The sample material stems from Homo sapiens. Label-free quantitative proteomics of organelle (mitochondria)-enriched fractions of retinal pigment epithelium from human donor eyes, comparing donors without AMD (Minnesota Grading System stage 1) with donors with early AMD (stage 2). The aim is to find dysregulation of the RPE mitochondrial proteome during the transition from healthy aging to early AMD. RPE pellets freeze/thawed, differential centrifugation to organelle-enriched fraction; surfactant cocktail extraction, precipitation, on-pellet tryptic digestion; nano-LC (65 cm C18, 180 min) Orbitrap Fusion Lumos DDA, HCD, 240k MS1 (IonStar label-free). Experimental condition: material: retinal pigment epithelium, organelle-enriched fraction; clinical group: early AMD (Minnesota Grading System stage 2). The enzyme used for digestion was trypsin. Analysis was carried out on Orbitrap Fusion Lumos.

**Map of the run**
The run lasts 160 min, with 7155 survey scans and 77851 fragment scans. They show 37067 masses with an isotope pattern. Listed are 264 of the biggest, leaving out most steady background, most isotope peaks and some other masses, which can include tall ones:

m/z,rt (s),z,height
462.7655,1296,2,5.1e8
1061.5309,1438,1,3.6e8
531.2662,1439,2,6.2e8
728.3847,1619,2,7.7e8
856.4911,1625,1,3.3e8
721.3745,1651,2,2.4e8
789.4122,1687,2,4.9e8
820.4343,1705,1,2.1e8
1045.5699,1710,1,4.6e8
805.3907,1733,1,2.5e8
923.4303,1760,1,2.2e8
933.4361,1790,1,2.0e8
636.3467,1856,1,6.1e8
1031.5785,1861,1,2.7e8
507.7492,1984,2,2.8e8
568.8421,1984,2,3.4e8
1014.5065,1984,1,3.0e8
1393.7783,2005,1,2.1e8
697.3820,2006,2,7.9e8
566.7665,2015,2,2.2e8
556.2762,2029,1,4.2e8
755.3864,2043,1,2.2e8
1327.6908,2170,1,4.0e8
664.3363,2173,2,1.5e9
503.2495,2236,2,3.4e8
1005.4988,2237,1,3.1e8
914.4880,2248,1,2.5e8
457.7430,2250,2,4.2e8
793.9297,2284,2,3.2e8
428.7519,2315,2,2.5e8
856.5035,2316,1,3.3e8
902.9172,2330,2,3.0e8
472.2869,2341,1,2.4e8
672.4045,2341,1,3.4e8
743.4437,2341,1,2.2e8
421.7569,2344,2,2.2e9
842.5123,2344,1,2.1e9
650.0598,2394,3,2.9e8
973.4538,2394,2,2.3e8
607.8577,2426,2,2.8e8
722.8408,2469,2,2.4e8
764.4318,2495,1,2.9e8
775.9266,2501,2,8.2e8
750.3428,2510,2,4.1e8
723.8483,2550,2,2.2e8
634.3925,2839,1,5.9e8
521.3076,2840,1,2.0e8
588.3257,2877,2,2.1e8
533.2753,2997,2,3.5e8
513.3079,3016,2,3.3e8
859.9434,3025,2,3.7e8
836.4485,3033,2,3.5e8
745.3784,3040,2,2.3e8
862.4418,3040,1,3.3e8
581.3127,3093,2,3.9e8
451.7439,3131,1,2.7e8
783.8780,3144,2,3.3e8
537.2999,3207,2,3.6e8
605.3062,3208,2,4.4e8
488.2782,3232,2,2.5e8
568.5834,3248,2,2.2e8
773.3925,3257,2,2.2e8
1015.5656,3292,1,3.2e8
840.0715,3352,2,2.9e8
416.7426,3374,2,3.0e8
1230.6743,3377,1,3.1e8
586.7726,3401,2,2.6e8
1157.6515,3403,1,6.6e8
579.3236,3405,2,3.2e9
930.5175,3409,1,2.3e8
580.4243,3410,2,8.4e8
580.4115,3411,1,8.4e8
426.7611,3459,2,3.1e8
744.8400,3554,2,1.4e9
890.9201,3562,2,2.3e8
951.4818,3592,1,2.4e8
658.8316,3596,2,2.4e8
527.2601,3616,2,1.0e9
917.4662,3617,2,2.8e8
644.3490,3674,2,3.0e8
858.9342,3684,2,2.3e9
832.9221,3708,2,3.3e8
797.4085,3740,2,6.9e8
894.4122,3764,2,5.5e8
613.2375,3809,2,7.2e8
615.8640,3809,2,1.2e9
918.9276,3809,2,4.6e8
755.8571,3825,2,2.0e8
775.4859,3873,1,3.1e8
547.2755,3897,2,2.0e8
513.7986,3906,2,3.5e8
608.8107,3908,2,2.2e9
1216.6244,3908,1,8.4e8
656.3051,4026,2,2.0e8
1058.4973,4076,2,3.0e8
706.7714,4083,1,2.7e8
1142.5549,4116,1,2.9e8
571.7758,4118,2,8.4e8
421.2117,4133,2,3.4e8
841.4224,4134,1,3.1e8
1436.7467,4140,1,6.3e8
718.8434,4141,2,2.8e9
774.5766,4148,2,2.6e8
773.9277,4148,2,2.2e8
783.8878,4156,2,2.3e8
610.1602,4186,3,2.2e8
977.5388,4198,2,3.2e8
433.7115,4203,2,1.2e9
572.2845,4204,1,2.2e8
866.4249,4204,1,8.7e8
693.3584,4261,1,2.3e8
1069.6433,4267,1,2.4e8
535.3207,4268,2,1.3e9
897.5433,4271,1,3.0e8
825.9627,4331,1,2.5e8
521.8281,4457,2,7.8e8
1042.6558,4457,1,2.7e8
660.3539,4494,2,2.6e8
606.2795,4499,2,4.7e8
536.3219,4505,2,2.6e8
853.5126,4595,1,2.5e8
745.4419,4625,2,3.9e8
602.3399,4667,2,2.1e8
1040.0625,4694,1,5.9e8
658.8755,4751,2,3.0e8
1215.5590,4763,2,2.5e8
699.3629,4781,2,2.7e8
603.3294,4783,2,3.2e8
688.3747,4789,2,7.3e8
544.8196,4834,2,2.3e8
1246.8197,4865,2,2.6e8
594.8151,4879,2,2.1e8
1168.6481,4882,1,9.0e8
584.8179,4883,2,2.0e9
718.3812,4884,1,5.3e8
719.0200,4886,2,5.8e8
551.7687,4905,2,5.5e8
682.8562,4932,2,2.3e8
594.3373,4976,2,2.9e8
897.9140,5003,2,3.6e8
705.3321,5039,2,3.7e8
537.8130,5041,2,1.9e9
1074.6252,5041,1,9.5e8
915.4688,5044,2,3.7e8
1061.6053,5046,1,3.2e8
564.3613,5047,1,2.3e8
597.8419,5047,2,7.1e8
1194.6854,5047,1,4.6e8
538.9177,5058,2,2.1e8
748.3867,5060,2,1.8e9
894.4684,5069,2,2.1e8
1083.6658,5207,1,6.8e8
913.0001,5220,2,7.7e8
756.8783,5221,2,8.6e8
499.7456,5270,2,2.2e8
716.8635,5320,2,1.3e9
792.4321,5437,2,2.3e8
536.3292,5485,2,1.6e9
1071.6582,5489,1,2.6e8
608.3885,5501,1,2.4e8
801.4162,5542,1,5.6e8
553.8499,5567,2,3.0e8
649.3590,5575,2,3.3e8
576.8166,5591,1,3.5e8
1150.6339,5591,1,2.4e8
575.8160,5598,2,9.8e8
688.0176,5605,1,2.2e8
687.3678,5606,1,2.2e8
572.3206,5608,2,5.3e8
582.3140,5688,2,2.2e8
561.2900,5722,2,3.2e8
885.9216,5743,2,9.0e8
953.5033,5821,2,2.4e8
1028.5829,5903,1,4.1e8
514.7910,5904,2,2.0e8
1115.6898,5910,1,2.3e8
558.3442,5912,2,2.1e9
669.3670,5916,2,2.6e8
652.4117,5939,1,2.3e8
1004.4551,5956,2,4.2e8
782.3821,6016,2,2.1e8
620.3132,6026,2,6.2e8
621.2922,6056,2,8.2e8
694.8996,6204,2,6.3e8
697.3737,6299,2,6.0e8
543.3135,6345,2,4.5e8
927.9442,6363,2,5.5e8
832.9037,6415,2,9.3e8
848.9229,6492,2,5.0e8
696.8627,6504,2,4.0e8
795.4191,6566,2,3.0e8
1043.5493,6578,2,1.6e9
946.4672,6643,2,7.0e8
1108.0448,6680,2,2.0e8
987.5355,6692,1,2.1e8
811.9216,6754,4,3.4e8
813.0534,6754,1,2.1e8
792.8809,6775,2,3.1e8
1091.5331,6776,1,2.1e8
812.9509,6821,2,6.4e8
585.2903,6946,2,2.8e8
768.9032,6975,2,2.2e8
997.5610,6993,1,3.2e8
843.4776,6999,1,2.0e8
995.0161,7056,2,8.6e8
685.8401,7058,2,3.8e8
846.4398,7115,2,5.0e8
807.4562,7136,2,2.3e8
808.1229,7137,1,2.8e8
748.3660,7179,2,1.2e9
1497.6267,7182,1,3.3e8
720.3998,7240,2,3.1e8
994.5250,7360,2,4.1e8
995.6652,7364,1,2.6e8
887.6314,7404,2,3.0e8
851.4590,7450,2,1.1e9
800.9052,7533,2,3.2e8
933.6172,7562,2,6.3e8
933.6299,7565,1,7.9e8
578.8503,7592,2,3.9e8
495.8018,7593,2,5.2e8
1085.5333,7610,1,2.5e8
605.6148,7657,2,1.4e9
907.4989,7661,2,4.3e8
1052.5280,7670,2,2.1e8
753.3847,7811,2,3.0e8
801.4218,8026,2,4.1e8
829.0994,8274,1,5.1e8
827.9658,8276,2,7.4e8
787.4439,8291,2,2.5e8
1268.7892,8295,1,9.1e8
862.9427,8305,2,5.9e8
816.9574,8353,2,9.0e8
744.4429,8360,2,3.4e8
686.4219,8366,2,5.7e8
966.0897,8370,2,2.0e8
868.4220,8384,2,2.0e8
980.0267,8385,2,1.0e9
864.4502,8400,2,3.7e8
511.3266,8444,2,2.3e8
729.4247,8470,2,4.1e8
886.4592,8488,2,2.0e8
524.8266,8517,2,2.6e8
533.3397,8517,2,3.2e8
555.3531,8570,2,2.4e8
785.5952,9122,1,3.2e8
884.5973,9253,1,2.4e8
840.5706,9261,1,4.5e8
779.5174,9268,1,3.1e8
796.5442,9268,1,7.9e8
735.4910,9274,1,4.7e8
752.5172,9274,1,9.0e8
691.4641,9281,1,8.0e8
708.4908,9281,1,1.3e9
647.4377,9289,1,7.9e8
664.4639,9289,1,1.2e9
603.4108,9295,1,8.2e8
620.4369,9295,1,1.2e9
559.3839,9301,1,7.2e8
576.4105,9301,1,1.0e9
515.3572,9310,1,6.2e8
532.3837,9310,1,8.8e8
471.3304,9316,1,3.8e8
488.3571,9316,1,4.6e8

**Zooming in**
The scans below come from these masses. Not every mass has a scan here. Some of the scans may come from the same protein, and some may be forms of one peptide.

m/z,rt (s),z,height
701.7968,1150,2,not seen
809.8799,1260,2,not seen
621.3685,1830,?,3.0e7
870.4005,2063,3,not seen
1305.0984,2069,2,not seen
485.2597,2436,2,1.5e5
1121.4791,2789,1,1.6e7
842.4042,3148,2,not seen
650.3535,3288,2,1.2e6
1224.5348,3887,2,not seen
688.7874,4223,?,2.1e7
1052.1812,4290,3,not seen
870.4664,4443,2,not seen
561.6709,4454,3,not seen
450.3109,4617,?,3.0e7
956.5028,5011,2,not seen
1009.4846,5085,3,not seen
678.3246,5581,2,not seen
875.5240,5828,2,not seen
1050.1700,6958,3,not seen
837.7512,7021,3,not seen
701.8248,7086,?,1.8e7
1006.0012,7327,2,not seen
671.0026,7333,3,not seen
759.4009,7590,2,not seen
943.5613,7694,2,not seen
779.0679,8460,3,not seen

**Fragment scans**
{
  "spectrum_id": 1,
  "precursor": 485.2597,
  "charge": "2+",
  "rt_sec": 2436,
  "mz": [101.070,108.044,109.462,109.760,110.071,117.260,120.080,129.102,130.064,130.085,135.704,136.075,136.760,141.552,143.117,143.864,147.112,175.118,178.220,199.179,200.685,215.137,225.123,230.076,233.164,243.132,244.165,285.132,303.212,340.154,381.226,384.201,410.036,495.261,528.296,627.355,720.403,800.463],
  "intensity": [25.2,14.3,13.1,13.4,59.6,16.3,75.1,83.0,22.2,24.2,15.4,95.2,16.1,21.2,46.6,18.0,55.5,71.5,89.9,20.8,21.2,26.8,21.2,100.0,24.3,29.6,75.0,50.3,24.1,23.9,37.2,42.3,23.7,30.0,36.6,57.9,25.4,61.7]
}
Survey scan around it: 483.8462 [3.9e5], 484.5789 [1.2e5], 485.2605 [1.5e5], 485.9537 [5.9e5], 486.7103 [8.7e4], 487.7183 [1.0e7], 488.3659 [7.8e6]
First choice: DNIVFHPK
Match probability: 99%
Source protein: Acyl-CoA dehydrogenase family member 11 (ACAD11, Q709F0)
Annotation:
110.071: imm H
120.080: imm F
129.102: y_1-H2O
130.085: y_1-NH3
147.112: y_1
230.076: b_2
244.165: y_2
381.226: y_3
384.201: int(VFH)
528.296: y_4
627.355: y_5

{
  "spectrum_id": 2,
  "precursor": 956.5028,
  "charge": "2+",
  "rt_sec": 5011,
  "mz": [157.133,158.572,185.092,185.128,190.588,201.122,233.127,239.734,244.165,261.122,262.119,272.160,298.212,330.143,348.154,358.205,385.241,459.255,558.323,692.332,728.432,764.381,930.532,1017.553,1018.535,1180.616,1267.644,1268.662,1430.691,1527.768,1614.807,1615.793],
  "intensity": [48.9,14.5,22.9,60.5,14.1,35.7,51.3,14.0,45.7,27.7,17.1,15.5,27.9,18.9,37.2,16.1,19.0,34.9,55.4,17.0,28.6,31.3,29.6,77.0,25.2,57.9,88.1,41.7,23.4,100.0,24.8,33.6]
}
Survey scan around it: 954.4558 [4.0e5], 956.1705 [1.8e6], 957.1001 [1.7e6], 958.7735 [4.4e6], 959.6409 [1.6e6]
First choice: ALLSPYSYSTTAVVTNPK
Match probability: 99%
Source protein: Transthyretin (TTR, P02766)
Annotation:
157.133: a_2
185.092: int(SP)
185.128: b_2
201.122: int(LS)
233.127: int(PY-CO)
244.165: y_2
261.122: int(PY)
272.160: int(TAV)
298.212: b_3
330.143: int(SPY-H2O)
348.154: int(SPY)
358.205: y_3
385.241: b_4
459.255: y_4
558.323: y_5
728.432: y_7
764.381: y_14 2+
930.532: y_9
1017.553: y_10
1180.616: y_11
1267.644: y_12
1430.691: y_13
1527.768: y_14
1614.807: y_15

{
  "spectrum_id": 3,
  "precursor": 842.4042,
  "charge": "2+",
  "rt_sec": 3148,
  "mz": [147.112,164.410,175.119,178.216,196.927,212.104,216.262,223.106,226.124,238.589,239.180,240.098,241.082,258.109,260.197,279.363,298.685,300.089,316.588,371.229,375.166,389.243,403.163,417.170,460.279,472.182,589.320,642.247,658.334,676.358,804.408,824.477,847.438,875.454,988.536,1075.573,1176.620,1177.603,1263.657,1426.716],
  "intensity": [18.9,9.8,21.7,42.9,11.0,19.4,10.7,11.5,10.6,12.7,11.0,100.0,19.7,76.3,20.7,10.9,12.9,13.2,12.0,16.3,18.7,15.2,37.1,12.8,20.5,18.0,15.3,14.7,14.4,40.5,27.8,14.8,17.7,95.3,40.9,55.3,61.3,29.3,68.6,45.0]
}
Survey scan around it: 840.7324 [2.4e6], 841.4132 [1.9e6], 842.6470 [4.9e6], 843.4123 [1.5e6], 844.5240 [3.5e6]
First choice: EQYSTSLAQSEAELK
Match probability: 99%
Source protein: Microtubule-actin cross-linking factor 1, isoforms 1/2/3/4/5 (MACF1, Q9UPN3)
Annotation:
147.112: y_1
240.098: b_2-H2O
241.082: b_2-NH3
258.109: b_2
260.197: y_2
371.229: y_3-H2O
389.243: y_3
403.163: b_3-H2O
460.279: y_4
589.320: y_5
658.334: y_6-H2O
676.358: y_6
804.408: y_7
875.454: y_8
988.536: y_9
1075.573: y_10
1176.620: y_11
1263.657: y_12
1426.716: y_13

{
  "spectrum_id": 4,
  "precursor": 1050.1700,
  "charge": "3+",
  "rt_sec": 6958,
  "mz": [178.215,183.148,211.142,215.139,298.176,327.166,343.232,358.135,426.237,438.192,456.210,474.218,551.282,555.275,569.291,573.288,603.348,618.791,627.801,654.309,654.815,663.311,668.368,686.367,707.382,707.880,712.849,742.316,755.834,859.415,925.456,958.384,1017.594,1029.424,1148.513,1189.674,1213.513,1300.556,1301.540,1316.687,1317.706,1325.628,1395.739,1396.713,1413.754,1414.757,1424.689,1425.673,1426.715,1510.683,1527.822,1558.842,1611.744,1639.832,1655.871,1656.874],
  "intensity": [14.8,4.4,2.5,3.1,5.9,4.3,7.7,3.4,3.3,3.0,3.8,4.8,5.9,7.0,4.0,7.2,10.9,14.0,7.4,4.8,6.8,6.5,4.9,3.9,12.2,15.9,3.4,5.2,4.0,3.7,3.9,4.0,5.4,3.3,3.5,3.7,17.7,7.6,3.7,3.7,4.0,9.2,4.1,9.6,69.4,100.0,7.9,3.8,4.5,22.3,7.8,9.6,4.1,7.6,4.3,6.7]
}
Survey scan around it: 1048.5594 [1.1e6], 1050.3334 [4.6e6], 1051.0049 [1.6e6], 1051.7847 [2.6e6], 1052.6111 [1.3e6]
First choice: RPEFFTFGGNTAVLTPLSPSASENC[+57.0215]SAYK
Match probability: 90%
Source protein: Trafficking protein particle complex subunit 8 (TRAPPC8, Q9Y2L5)
Annotation:
298.176: int(PLS)
618.791: b_11-H2O 2+
627.801: b_11 2+
654.309: b_12-H2O 2+
654.815: b_12-NH3 2+
663.311: b_12 2+
712.849: b_13 2+
742.316: y_6
755.834: y_14 2+
925.456: b_7
958.384: y_8
1029.424: y_9
1213.513: y_11
1300.556: y_12
1325.628: b_12
1424.689: b_13
1510.683: y_14
1611.744: y_15

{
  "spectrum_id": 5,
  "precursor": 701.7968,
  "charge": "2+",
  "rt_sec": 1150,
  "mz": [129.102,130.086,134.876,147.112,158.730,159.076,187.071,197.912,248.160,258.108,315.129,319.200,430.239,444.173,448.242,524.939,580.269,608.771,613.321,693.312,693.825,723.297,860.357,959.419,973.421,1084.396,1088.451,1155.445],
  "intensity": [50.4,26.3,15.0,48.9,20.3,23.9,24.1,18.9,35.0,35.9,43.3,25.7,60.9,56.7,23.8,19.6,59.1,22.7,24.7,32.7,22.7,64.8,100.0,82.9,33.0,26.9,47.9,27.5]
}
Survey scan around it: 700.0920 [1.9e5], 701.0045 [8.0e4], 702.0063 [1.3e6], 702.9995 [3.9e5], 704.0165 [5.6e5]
First choice: DAQEVHC[+57.0215]DEATK
Match probability: 99%
Source protein: Biotinidase (BTD, P43251)
Annotation:
129.102: y_1-H2O
130.086: y_1-NH3
147.112: y_1
159.076: a_2
187.071: b_2
248.160: y_2
258.108: int(QE)
315.129: b_3
319.200: y_3
444.173: b_4
448.242: y_4
608.771: y_10 2+
723.297: y_6
860.357: y_7
959.419: y_8
1084.396: b_9
1088.451: y_9
1155.445: b_10

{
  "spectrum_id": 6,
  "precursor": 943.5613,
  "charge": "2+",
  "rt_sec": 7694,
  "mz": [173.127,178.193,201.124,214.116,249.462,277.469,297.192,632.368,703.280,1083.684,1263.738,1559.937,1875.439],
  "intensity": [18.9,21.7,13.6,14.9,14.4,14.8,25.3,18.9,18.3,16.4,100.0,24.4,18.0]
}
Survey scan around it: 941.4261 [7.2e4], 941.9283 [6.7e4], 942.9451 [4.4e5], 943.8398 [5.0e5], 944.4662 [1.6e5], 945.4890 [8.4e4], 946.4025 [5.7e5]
First choice: AAALPAKPPNLDAALALLR
Match probability: 60%
Other possibilities: none of these 40%
Source protein: Protein FAM89A (FAM89A, Q96GI7), if the peptide is right
Annotation:
214.116: b_3
297.192: int(PAK)
632.368: y_12 2+
1263.738: y_12
1559.937: y_15

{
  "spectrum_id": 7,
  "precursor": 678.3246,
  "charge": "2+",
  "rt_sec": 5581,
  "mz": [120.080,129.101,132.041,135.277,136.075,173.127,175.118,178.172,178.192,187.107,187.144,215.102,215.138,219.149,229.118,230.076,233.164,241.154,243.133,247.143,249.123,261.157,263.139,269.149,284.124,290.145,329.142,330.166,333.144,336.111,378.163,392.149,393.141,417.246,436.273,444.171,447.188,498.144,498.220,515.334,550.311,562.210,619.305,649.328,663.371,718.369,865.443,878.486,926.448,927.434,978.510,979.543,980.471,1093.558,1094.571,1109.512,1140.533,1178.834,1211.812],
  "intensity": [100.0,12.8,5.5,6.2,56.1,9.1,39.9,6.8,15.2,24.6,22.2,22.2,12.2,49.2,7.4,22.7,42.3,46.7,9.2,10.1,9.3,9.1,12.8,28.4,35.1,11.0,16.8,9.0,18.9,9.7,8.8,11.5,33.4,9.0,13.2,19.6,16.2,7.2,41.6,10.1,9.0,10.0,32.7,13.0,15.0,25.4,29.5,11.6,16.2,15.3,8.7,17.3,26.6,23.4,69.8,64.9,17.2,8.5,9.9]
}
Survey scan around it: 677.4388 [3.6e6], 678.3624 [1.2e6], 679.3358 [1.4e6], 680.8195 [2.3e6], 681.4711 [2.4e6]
First choice: VFEDFVSDELR
Match probability: 99%
Source protein: Inactive C-alpha-formylglycine-generating enzyme 2 (SUMF2, Q8NBJ7)
Annotation:
120.080: imm F
175.118: y_1
219.149: a_2
247.143: b_2
417.246: y_3
619.305: y_5
718.369: y_6
865.443: y_7
980.471: y_8
1109.512: y_9

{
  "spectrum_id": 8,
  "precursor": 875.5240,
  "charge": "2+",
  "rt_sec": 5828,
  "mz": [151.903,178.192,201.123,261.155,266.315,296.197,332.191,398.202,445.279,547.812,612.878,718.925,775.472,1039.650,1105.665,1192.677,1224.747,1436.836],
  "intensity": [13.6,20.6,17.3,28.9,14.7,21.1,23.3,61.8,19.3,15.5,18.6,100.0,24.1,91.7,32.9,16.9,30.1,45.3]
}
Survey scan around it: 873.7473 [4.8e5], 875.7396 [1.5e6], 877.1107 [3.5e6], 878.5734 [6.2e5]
First choice: LSLPN[+0.9840]GKPVSVVLLANK
Match probability: 98%
Source protein: Ras-related protein Rab-38 (RAB38, P57729)
Annotation:
201.123: b_2
261.155: y_2
296.197: b_3-H2O
332.191: y_3
398.202: int(PN[+0.9840]GK)
445.279: y_4
612.878: y_12 2+
718.925: y_14 2+
775.472: y_15 2+
1039.650: y_10
1192.677: b_12
1224.747: y_12
1436.836: y_14

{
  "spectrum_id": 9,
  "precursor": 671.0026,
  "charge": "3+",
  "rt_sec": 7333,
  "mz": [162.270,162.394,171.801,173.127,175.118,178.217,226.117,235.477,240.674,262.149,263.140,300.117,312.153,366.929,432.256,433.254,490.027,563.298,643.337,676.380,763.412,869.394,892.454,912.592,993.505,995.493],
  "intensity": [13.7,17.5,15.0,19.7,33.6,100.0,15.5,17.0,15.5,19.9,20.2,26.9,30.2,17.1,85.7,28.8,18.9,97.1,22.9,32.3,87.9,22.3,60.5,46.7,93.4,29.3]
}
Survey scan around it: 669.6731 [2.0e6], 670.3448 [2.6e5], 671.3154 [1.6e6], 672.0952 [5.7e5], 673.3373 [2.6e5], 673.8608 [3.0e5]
First choice: ESLAQTSSTITESLMGISR
Match probability: 90%
Source protein: Vesicle transport protein SEC20 (BNIP1, Q12981)
Annotation:
175.118: y_1
262.149: y_2
312.153: b_3-H2O
432.256: y_4
563.298: y_5
676.380: y_6
763.412: y_7
892.454: y_8
993.505: y_9

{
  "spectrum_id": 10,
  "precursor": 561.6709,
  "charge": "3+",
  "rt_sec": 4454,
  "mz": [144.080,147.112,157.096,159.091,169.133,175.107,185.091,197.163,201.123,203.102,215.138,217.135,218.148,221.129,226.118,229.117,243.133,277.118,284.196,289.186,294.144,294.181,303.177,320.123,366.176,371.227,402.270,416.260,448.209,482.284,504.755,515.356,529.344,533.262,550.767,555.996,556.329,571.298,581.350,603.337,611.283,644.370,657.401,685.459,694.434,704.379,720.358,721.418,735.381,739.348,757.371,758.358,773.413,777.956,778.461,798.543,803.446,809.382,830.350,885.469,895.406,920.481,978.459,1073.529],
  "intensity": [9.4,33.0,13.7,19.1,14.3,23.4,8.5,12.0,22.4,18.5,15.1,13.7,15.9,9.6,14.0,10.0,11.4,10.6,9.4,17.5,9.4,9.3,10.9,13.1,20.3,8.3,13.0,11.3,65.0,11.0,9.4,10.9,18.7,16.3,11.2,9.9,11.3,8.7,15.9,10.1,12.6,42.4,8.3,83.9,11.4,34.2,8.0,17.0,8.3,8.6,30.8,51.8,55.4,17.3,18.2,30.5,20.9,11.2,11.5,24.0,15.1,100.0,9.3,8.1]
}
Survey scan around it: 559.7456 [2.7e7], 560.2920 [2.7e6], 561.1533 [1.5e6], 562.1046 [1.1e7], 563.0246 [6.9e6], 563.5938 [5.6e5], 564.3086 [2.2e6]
First choice: KLEAEADKIGLLLAAK
Match probability: 99%
Source protein: Metalloendopeptidase OMA1, mitochondrial (OMA1, Q96E52)
Annotation:
147.112: y_1
201.123: y_2-NH3
218.148: y_2
284.196: int(IGL)
289.186: y_3
371.227: b_3
402.270: y_4
515.356: y_5
555.996: prec-NH3 3+
556.329: prec-NH3 3+ 13C
571.298: b_5
685.459: y_7
721.418: y_14 2+
739.348: b_7-H2O
757.371: b_7
777.956: y_15 2+
778.461: y_15 2+ 13C
798.543: y_8
885.469: b_8
Probably mixed in: DLHFEGMFK, 2+, precursor 562.26. Ions: b_2 229.117, y_2 294.181, b_3 366.176, y_5 611.283, y_6 758.358, b_7 830.350, y_7 895.406

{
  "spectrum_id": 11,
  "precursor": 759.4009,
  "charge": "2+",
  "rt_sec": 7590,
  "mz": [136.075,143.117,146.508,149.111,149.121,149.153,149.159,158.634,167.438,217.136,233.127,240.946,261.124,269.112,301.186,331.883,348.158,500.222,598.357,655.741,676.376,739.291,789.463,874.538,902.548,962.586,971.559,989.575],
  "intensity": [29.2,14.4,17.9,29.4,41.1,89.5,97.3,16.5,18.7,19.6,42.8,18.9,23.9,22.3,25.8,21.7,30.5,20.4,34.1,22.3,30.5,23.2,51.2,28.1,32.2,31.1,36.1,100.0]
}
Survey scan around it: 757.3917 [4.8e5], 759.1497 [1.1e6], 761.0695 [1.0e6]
First choice: RYTIAALLSPYSY
Match probability: 90%
Source protein: Transthyretin (TTR, P02766)
Annotation:
136.075: imm Y
269.112: y_2
348.158: int(SPY)
676.376: b_6
789.463: b_7
902.548: b_8
971.559: b_9-H2O
989.575: b_9

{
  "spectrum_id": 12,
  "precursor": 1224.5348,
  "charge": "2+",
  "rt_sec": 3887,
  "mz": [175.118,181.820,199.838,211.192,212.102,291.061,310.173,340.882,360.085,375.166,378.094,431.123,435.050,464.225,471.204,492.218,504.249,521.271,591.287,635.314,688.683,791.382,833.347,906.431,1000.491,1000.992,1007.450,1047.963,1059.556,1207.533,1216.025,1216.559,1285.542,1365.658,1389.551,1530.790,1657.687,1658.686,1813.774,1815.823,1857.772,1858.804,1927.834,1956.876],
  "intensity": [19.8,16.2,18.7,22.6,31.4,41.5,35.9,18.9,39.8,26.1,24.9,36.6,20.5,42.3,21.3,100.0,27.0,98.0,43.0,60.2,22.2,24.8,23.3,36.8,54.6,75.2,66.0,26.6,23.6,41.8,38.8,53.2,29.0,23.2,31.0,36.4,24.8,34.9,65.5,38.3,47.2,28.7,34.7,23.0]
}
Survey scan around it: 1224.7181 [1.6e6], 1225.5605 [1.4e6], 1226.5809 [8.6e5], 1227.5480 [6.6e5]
First choice: [-17.0265]-QAATHVSLDQEYDSESSQQWR
Match probability: 90%
Source protein: Trafficking protein particle complex subunit 8 (TRAPPC8, Q9Y2L5)
Annotation:
175.118: y_1
464.225: a_5
492.218: b_5
591.287: b_6
791.382: y_6
906.431: b_9
1007.450: y_8
1216.025: prec-NH3 2+
1285.542: y_10
1657.687: b_15
1658.686: b_15 13C
1857.772: y_15
1956.876: y_16

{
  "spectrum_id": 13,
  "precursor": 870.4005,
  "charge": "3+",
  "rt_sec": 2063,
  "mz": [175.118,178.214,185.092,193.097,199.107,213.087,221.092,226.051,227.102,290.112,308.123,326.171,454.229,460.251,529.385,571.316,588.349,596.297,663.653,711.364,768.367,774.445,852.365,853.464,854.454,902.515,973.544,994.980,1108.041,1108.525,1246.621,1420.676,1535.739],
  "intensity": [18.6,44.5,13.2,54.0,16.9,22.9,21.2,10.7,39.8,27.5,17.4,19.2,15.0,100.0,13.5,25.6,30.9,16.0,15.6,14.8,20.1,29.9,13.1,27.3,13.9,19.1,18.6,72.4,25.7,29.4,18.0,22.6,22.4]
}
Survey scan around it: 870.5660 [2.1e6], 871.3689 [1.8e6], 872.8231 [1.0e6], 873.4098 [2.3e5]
First choice: GYSSPEPDIQDSSGSEAQSVKPSTR
Match probability: 99%
Source protein: Oxysterol-binding protein-related protein 8 (OSBPL8, Q9BZF1)
Annotation:
175.118: y_1
185.092: int(SP)
193.097: a_2
199.107: int(PE-CO)
213.087: int(PD)
221.092: b_2
227.102: int(PE)
290.112: b_3-H2O
308.123: b_3
326.171: int(PDI)
454.229: int(PDIQ)
460.251: y_4
571.316: y_5-NH3
588.349: y_5
768.367: y_15 2+
774.445: y_7
902.515: y_8
973.544: y_9
994.980: y_19 2+
1108.041: y_21 2+
1246.621: y_12
1420.676: y_14
1535.739: y_15

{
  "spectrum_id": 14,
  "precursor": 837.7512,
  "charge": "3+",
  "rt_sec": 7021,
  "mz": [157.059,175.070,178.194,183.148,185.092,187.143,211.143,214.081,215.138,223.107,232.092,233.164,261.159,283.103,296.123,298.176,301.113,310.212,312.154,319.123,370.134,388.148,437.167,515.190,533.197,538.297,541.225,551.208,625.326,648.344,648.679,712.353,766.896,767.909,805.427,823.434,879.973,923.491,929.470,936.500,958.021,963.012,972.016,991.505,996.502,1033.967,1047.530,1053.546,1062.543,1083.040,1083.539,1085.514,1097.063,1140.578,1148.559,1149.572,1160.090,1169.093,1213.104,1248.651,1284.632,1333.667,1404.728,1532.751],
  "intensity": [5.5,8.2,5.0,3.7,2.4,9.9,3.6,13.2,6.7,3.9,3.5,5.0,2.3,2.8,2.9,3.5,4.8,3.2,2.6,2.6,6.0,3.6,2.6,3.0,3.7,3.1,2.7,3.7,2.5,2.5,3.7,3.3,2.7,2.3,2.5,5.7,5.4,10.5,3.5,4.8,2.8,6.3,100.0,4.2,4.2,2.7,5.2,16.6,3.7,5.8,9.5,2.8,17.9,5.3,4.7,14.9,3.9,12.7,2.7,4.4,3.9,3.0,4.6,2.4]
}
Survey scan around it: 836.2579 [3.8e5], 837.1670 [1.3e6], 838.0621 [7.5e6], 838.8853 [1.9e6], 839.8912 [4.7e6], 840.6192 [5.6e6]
First choice: YEIM[+15.9949]LSLQ[-17.0265]NILNGLGAAAAPC[+57.0215]HR
Match probability: 30%
Other possibilities: YEIM[+15.9949]LSLQN[-17.0265]ILNGLGAAAAPC[+57.0215]HR 5%; YEIM[+15.9949]LSLQNILN[-17.0265]GLGAAAAPC[+57.0215]HR 5%; none of these 60%
The site of the modification is ambiguous.
Source protein: HEAT repeat-containing protein 5A (HEATR5A, Q86XA9), if the peptide is right
Annotation for the first candidate:
767.909: y_15 2+
823.434: y_16 2+
879.973: y_17 2+
923.491: y_18 2+
1053.546: y_20 2+
1160.090: b_22-H2O 2+
1169.093: b_22 2+

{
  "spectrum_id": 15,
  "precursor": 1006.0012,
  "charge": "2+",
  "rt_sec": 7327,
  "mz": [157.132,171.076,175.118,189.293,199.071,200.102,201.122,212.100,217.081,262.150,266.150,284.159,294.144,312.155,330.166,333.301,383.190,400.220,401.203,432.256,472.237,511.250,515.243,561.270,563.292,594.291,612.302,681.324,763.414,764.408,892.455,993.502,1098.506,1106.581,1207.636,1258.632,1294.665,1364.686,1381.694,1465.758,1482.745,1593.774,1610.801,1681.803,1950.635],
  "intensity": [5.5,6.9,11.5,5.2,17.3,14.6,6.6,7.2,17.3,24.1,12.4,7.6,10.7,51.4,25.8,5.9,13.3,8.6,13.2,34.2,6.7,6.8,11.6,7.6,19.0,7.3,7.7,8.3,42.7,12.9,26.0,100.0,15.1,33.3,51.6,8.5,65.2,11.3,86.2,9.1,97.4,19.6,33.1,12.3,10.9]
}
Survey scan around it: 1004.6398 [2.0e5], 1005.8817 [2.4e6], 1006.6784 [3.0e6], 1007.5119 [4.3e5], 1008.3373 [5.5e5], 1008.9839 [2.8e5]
Same neutral mass as scan 9, in a different charge state and at about the same time. Recurring here: scan 9's y_1, y_2, y_4, y_5, y_7, y_8 and y_9.
First choice: ESLAQTSSTITESLMGISR
Match probability: 99%
Source protein: Vesicle transport protein SEC20 (BNIP1, Q12981)
Annotation:
175.118: y_1
199.071: b_2-H2O
200.102: int(AQ)
201.122: int(SL)
217.081: b_2
262.150: y_2
312.155: b_3-H2O
330.166: b_3
383.190: b_4-H2O
400.220: int(SLAQ)
401.203: b_4
432.256: y_4
511.250: b_5-H2O
563.292: y_5
612.302: b_6-H2O
763.414: y_7
892.455: y_8
993.502: y_9
1106.581: y_10
1207.636: y_11
1294.665: y_12
1381.694: y_13
1482.745: y_14
1593.774: y_15-NH3
1610.801: y_15

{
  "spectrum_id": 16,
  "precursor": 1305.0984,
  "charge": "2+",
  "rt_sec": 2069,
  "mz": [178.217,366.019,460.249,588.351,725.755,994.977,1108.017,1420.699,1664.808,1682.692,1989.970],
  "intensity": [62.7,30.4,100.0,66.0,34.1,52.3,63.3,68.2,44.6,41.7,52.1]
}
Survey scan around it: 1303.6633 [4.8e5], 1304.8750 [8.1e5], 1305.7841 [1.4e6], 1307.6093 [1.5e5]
Same neutral mass as scan 13, at another charge and at about the same time. Recurring here: scan 13's y_4, y_5, y_14, y_19 2+ and y_21 2+.
First choice: GYSSPEPDIQDSSGSEAQSVKPSTR
Match probability: 60%
Other possibilities: none of these 40%
Source protein: Oxysterol-binding protein-related protein 8 (OSBPL8, Q9BZF1), if the peptide is right
Annotation:
460.249: y_4
588.351: y_5
994.977: y_19 2+
1108.017: y_21 2+
1420.699: y_14

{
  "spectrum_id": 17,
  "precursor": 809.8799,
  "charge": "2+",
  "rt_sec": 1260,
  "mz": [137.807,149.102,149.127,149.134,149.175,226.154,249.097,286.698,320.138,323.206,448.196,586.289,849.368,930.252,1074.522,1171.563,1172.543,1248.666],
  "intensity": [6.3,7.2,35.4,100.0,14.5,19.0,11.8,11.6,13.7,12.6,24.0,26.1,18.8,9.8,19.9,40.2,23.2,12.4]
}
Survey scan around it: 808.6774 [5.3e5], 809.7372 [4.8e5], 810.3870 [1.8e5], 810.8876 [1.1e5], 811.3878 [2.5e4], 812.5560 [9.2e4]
First choice: [-17.0265]-QHAQPPKPSSDSSGGR
Match probability: 90%
Source protein: TBC domain-containing protein kinase-like protein (TBCK, Q8TEA7)
Annotation:
249.097: b_2
320.138: b_3
323.206: int(PPK)
448.196: b_4
586.289: y_12 2+
849.368: y_9
1074.522: y_11
1171.563: y_12

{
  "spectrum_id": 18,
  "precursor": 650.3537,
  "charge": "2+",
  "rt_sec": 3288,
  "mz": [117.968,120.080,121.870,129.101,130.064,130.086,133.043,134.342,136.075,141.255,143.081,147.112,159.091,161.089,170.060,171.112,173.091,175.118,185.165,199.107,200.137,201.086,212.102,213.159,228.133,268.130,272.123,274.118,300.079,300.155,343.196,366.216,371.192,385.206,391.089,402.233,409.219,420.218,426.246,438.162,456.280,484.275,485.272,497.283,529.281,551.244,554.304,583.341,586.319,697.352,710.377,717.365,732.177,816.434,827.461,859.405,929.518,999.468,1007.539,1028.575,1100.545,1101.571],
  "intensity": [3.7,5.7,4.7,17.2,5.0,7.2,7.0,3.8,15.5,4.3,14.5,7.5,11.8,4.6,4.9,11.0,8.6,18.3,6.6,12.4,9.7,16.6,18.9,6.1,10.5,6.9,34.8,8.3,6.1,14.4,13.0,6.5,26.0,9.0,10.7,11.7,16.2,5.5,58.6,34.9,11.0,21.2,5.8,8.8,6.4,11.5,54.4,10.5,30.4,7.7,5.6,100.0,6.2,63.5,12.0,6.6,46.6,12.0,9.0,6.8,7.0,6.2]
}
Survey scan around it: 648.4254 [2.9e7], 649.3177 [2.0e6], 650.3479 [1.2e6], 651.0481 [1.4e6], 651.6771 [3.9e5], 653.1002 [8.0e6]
First choice: AAEVLVYGAPPGR
Match probability: 99%
Source protein: Taperin (TPRN, Q4KMQ1)
Annotation:
136.075: imm Y
143.081: b_2
173.091: int(AE-CO)
175.118: y_1
185.165: int(VL-CO)
201.086: int(AE)
213.159: int(VL)
272.123: b_3
300.155: int(AEV)
343.196: a_4
371.192: b_4
409.219: y_4-NH3
426.246: y_4
456.280: a_5
484.275: b_5
497.283: y_5
554.304: y_6
583.341: b_6
717.365: y_7
816.434: y_8
929.518: y_9
1028.575: y_10

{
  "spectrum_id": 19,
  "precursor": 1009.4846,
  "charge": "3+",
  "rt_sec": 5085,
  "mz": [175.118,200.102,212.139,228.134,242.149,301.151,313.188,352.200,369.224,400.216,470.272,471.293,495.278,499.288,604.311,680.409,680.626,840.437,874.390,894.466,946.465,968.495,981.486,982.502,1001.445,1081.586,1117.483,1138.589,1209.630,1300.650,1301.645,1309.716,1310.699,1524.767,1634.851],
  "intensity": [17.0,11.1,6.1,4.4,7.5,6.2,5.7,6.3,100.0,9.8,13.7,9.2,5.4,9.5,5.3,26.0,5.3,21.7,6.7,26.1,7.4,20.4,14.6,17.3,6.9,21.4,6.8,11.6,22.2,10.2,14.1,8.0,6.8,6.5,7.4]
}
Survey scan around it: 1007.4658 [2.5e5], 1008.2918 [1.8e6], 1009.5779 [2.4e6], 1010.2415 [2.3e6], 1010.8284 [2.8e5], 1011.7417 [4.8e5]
First choice: VVSNVC[+57.0215]EGGVDMQQSQVQLQC[+57.0215]PLTPPR
Match probability: 90%
Source protein: VPS10 domain-containing receptor SorCS2 (SORCS2, Q96PQ0)
Annotation:
175.118: y_1
228.134: int(QV)
242.149: int(QL)
301.151: int(VSN)
352.200: y_3-NH3
369.224: y_3
400.216: b_4
470.272: y_4
471.293: a_5
499.288: b_5
680.409: y_6
840.437: y_7
968.495: y_8
1081.586: y_9
1209.630: y_10

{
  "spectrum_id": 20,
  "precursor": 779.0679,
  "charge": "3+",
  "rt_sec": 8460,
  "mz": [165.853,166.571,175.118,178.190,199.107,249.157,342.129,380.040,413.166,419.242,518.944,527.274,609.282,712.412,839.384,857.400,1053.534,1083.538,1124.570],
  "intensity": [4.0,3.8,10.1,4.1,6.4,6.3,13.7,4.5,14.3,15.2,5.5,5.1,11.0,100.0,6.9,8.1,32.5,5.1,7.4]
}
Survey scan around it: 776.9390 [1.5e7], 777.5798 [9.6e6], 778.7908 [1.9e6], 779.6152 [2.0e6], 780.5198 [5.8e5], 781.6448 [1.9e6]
First choice: GAPAEDPVFTILAPEDPPVPFR
Match probability: 60%
Other possibilities: none of these 40%
Source protein: UPF0449 protein C19orf25 (C19orf25, Q9UFG5), if the peptide is right
Annotation:
175.118: y_1
342.129: int(EDP)
413.166: int(PAED)
419.242: y_3
527.274: y_9 2+
609.282: int(PAEDPV)
712.412: y_6
1053.534: y_9
1124.570: y_10

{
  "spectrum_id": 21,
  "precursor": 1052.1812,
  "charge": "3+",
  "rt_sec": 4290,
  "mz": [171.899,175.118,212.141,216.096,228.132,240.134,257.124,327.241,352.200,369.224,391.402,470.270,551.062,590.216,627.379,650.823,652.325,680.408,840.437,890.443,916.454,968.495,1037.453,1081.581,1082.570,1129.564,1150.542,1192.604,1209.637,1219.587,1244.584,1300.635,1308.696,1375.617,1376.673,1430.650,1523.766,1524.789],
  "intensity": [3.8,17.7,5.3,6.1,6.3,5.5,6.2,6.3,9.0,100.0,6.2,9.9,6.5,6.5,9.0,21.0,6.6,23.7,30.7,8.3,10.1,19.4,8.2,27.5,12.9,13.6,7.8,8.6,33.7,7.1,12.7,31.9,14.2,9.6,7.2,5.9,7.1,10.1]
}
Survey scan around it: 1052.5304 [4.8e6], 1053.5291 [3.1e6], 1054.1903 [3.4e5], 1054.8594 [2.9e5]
Against scan 19, the neutral mass is about 128.09 Da heavier. Shared peaks include that scan's y_1, y_3, y_4, y_6, y_7, y_8, y_9 and y_10. Moved by the same mass: that scan's b_5 to 627.379 (b_6 here).
First choice: KVVSNVC[+57.0215]EGGVDMQQSQVQLQC[+57.0215]PLTPPR
Match probability: 99%
Source protein: VPS10 domain-containing receptor SorCS2 (SORCS2, Q96PQ0)
Annotation:
175.118: y_1
216.096: int(QS)
228.132: int(QV)
257.124: int(QQ)
327.241: b_3
352.200: y_3-NH3
369.224: y_3
470.270: y_4
627.379: b_6
680.408: y_6
840.437: y_7
916.454: b_8
968.495: y_8
1081.581: y_9
1129.564: b_11
1192.604: y_10-NH3
1209.637: y_10
1244.584: b_12
1308.696: y_11

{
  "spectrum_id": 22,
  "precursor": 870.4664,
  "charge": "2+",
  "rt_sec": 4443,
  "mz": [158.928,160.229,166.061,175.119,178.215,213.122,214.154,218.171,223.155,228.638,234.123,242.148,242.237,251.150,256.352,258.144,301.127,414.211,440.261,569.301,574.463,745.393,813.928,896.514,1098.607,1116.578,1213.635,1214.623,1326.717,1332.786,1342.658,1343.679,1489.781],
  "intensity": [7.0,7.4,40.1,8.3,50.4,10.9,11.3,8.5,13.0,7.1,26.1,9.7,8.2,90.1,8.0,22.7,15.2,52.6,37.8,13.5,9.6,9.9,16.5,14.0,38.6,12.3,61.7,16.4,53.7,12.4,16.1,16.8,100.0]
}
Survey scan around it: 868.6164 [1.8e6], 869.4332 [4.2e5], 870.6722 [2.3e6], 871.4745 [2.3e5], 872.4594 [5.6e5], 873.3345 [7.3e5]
First choice: IHYLDTTTLIEPAPR
Match probability: 99%
Source protein: Crk-like protein (CRKL, P46109)
Annotation:
175.119: y_1
223.155: a_2
251.150: b_2
301.127: int(HY)
414.211: b_3
440.261: y_4
569.301: y_5
745.393: y_13 2+
813.928: y_14 2+
896.514: y_8
1098.607: y_10
1213.635: y_11
1326.717: y_12
1489.781: y_13

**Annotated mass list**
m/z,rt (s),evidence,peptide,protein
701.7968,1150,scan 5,DAQEVHC[+57.0215]DEATK,BTD
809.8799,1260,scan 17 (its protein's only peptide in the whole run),[-17.0265]-QHAQPPKPSSDSSGGR,TBCK (rests on one peptide)
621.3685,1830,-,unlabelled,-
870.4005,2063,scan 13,GYSSPEPDIQDSSGSEAQSVKPSTR,OSBPL8
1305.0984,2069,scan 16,GYSSPEPDIQDSSGSEAQSVKPSTR (uncertain),"OSBPL8, if the peptide is right"
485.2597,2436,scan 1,DNIVFHPK,ACAD11
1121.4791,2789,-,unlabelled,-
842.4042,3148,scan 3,EQYSTSLAQSEAELK,MACF1
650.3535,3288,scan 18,AAEVLVYGAPPGR,TPRN
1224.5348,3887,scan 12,[-17.0265]-QAATHVSLDQEYDSESSQQWR,TRAPPC8
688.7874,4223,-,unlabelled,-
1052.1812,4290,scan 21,KVVSNVC[+57.0215]EGGVDMQQSQVQLQC[+57.0215]PLTPPR,SORCS2
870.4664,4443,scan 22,IHYLDTTTLIEPAPR,CRKL
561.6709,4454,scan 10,KLEAEADKIGLLLAAK,OMA1
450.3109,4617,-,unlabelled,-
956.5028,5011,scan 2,ALLSPYSYSTTAVVTNPK,TTR
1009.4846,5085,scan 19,VVSNVC[+57.0215]EGGVDMQQSQVQLQC[+57.0215]PLTPPR,SORCS2
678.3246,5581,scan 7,VFEDFVSDELR,SUMF2
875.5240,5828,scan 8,LSLPN[+0.9840]GKPVSVVLLANK,RAB38
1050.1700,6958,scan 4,RPEFFTFGGNTAVLTPLSPSASENC[+57.0215]SAYK,TRAPPC8
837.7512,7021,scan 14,YEIM[+15.9949]LSLQ[-17.0265]NILNGLGAAAAPC[+57.0215]HR (only a guess),"HEATR5A, if the peptide is right"
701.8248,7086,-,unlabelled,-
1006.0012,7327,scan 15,ESLAQTSSTITESLMGISR,BNIP1
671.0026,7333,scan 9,ESLAQTSSTITESLMGISR,BNIP1
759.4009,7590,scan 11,RYTIAALLSPYSY,TTR
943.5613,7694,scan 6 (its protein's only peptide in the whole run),AAALPAKPPNLDAALALLR (uncertain),"FAM89A, if the peptide is right (rests on one peptide)"
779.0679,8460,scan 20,GAPAEDPVFTILAPEDPPVPFR (uncertain),"C19orf25, if the peptide is right"

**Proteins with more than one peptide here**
- Scans 2 and 11: 2 peptides of Transthyretin (TTR, P02766). These scans cover residues 124-146 of its 147 residues.
- Scans 4 and 12: 2 peptides of Trafficking protein particle complex subunit 8 (TRAPPC8, Q9Y2L5). These scans cover residues 691-711 and 954-982 of its 1435 residues.
- Scans 19 and 21: 2 peptides of VPS10 domain-containing receptor SorCS2 (SORCS2, Q96PQ0). These scans cover residues 754-781 of its 1159 residues.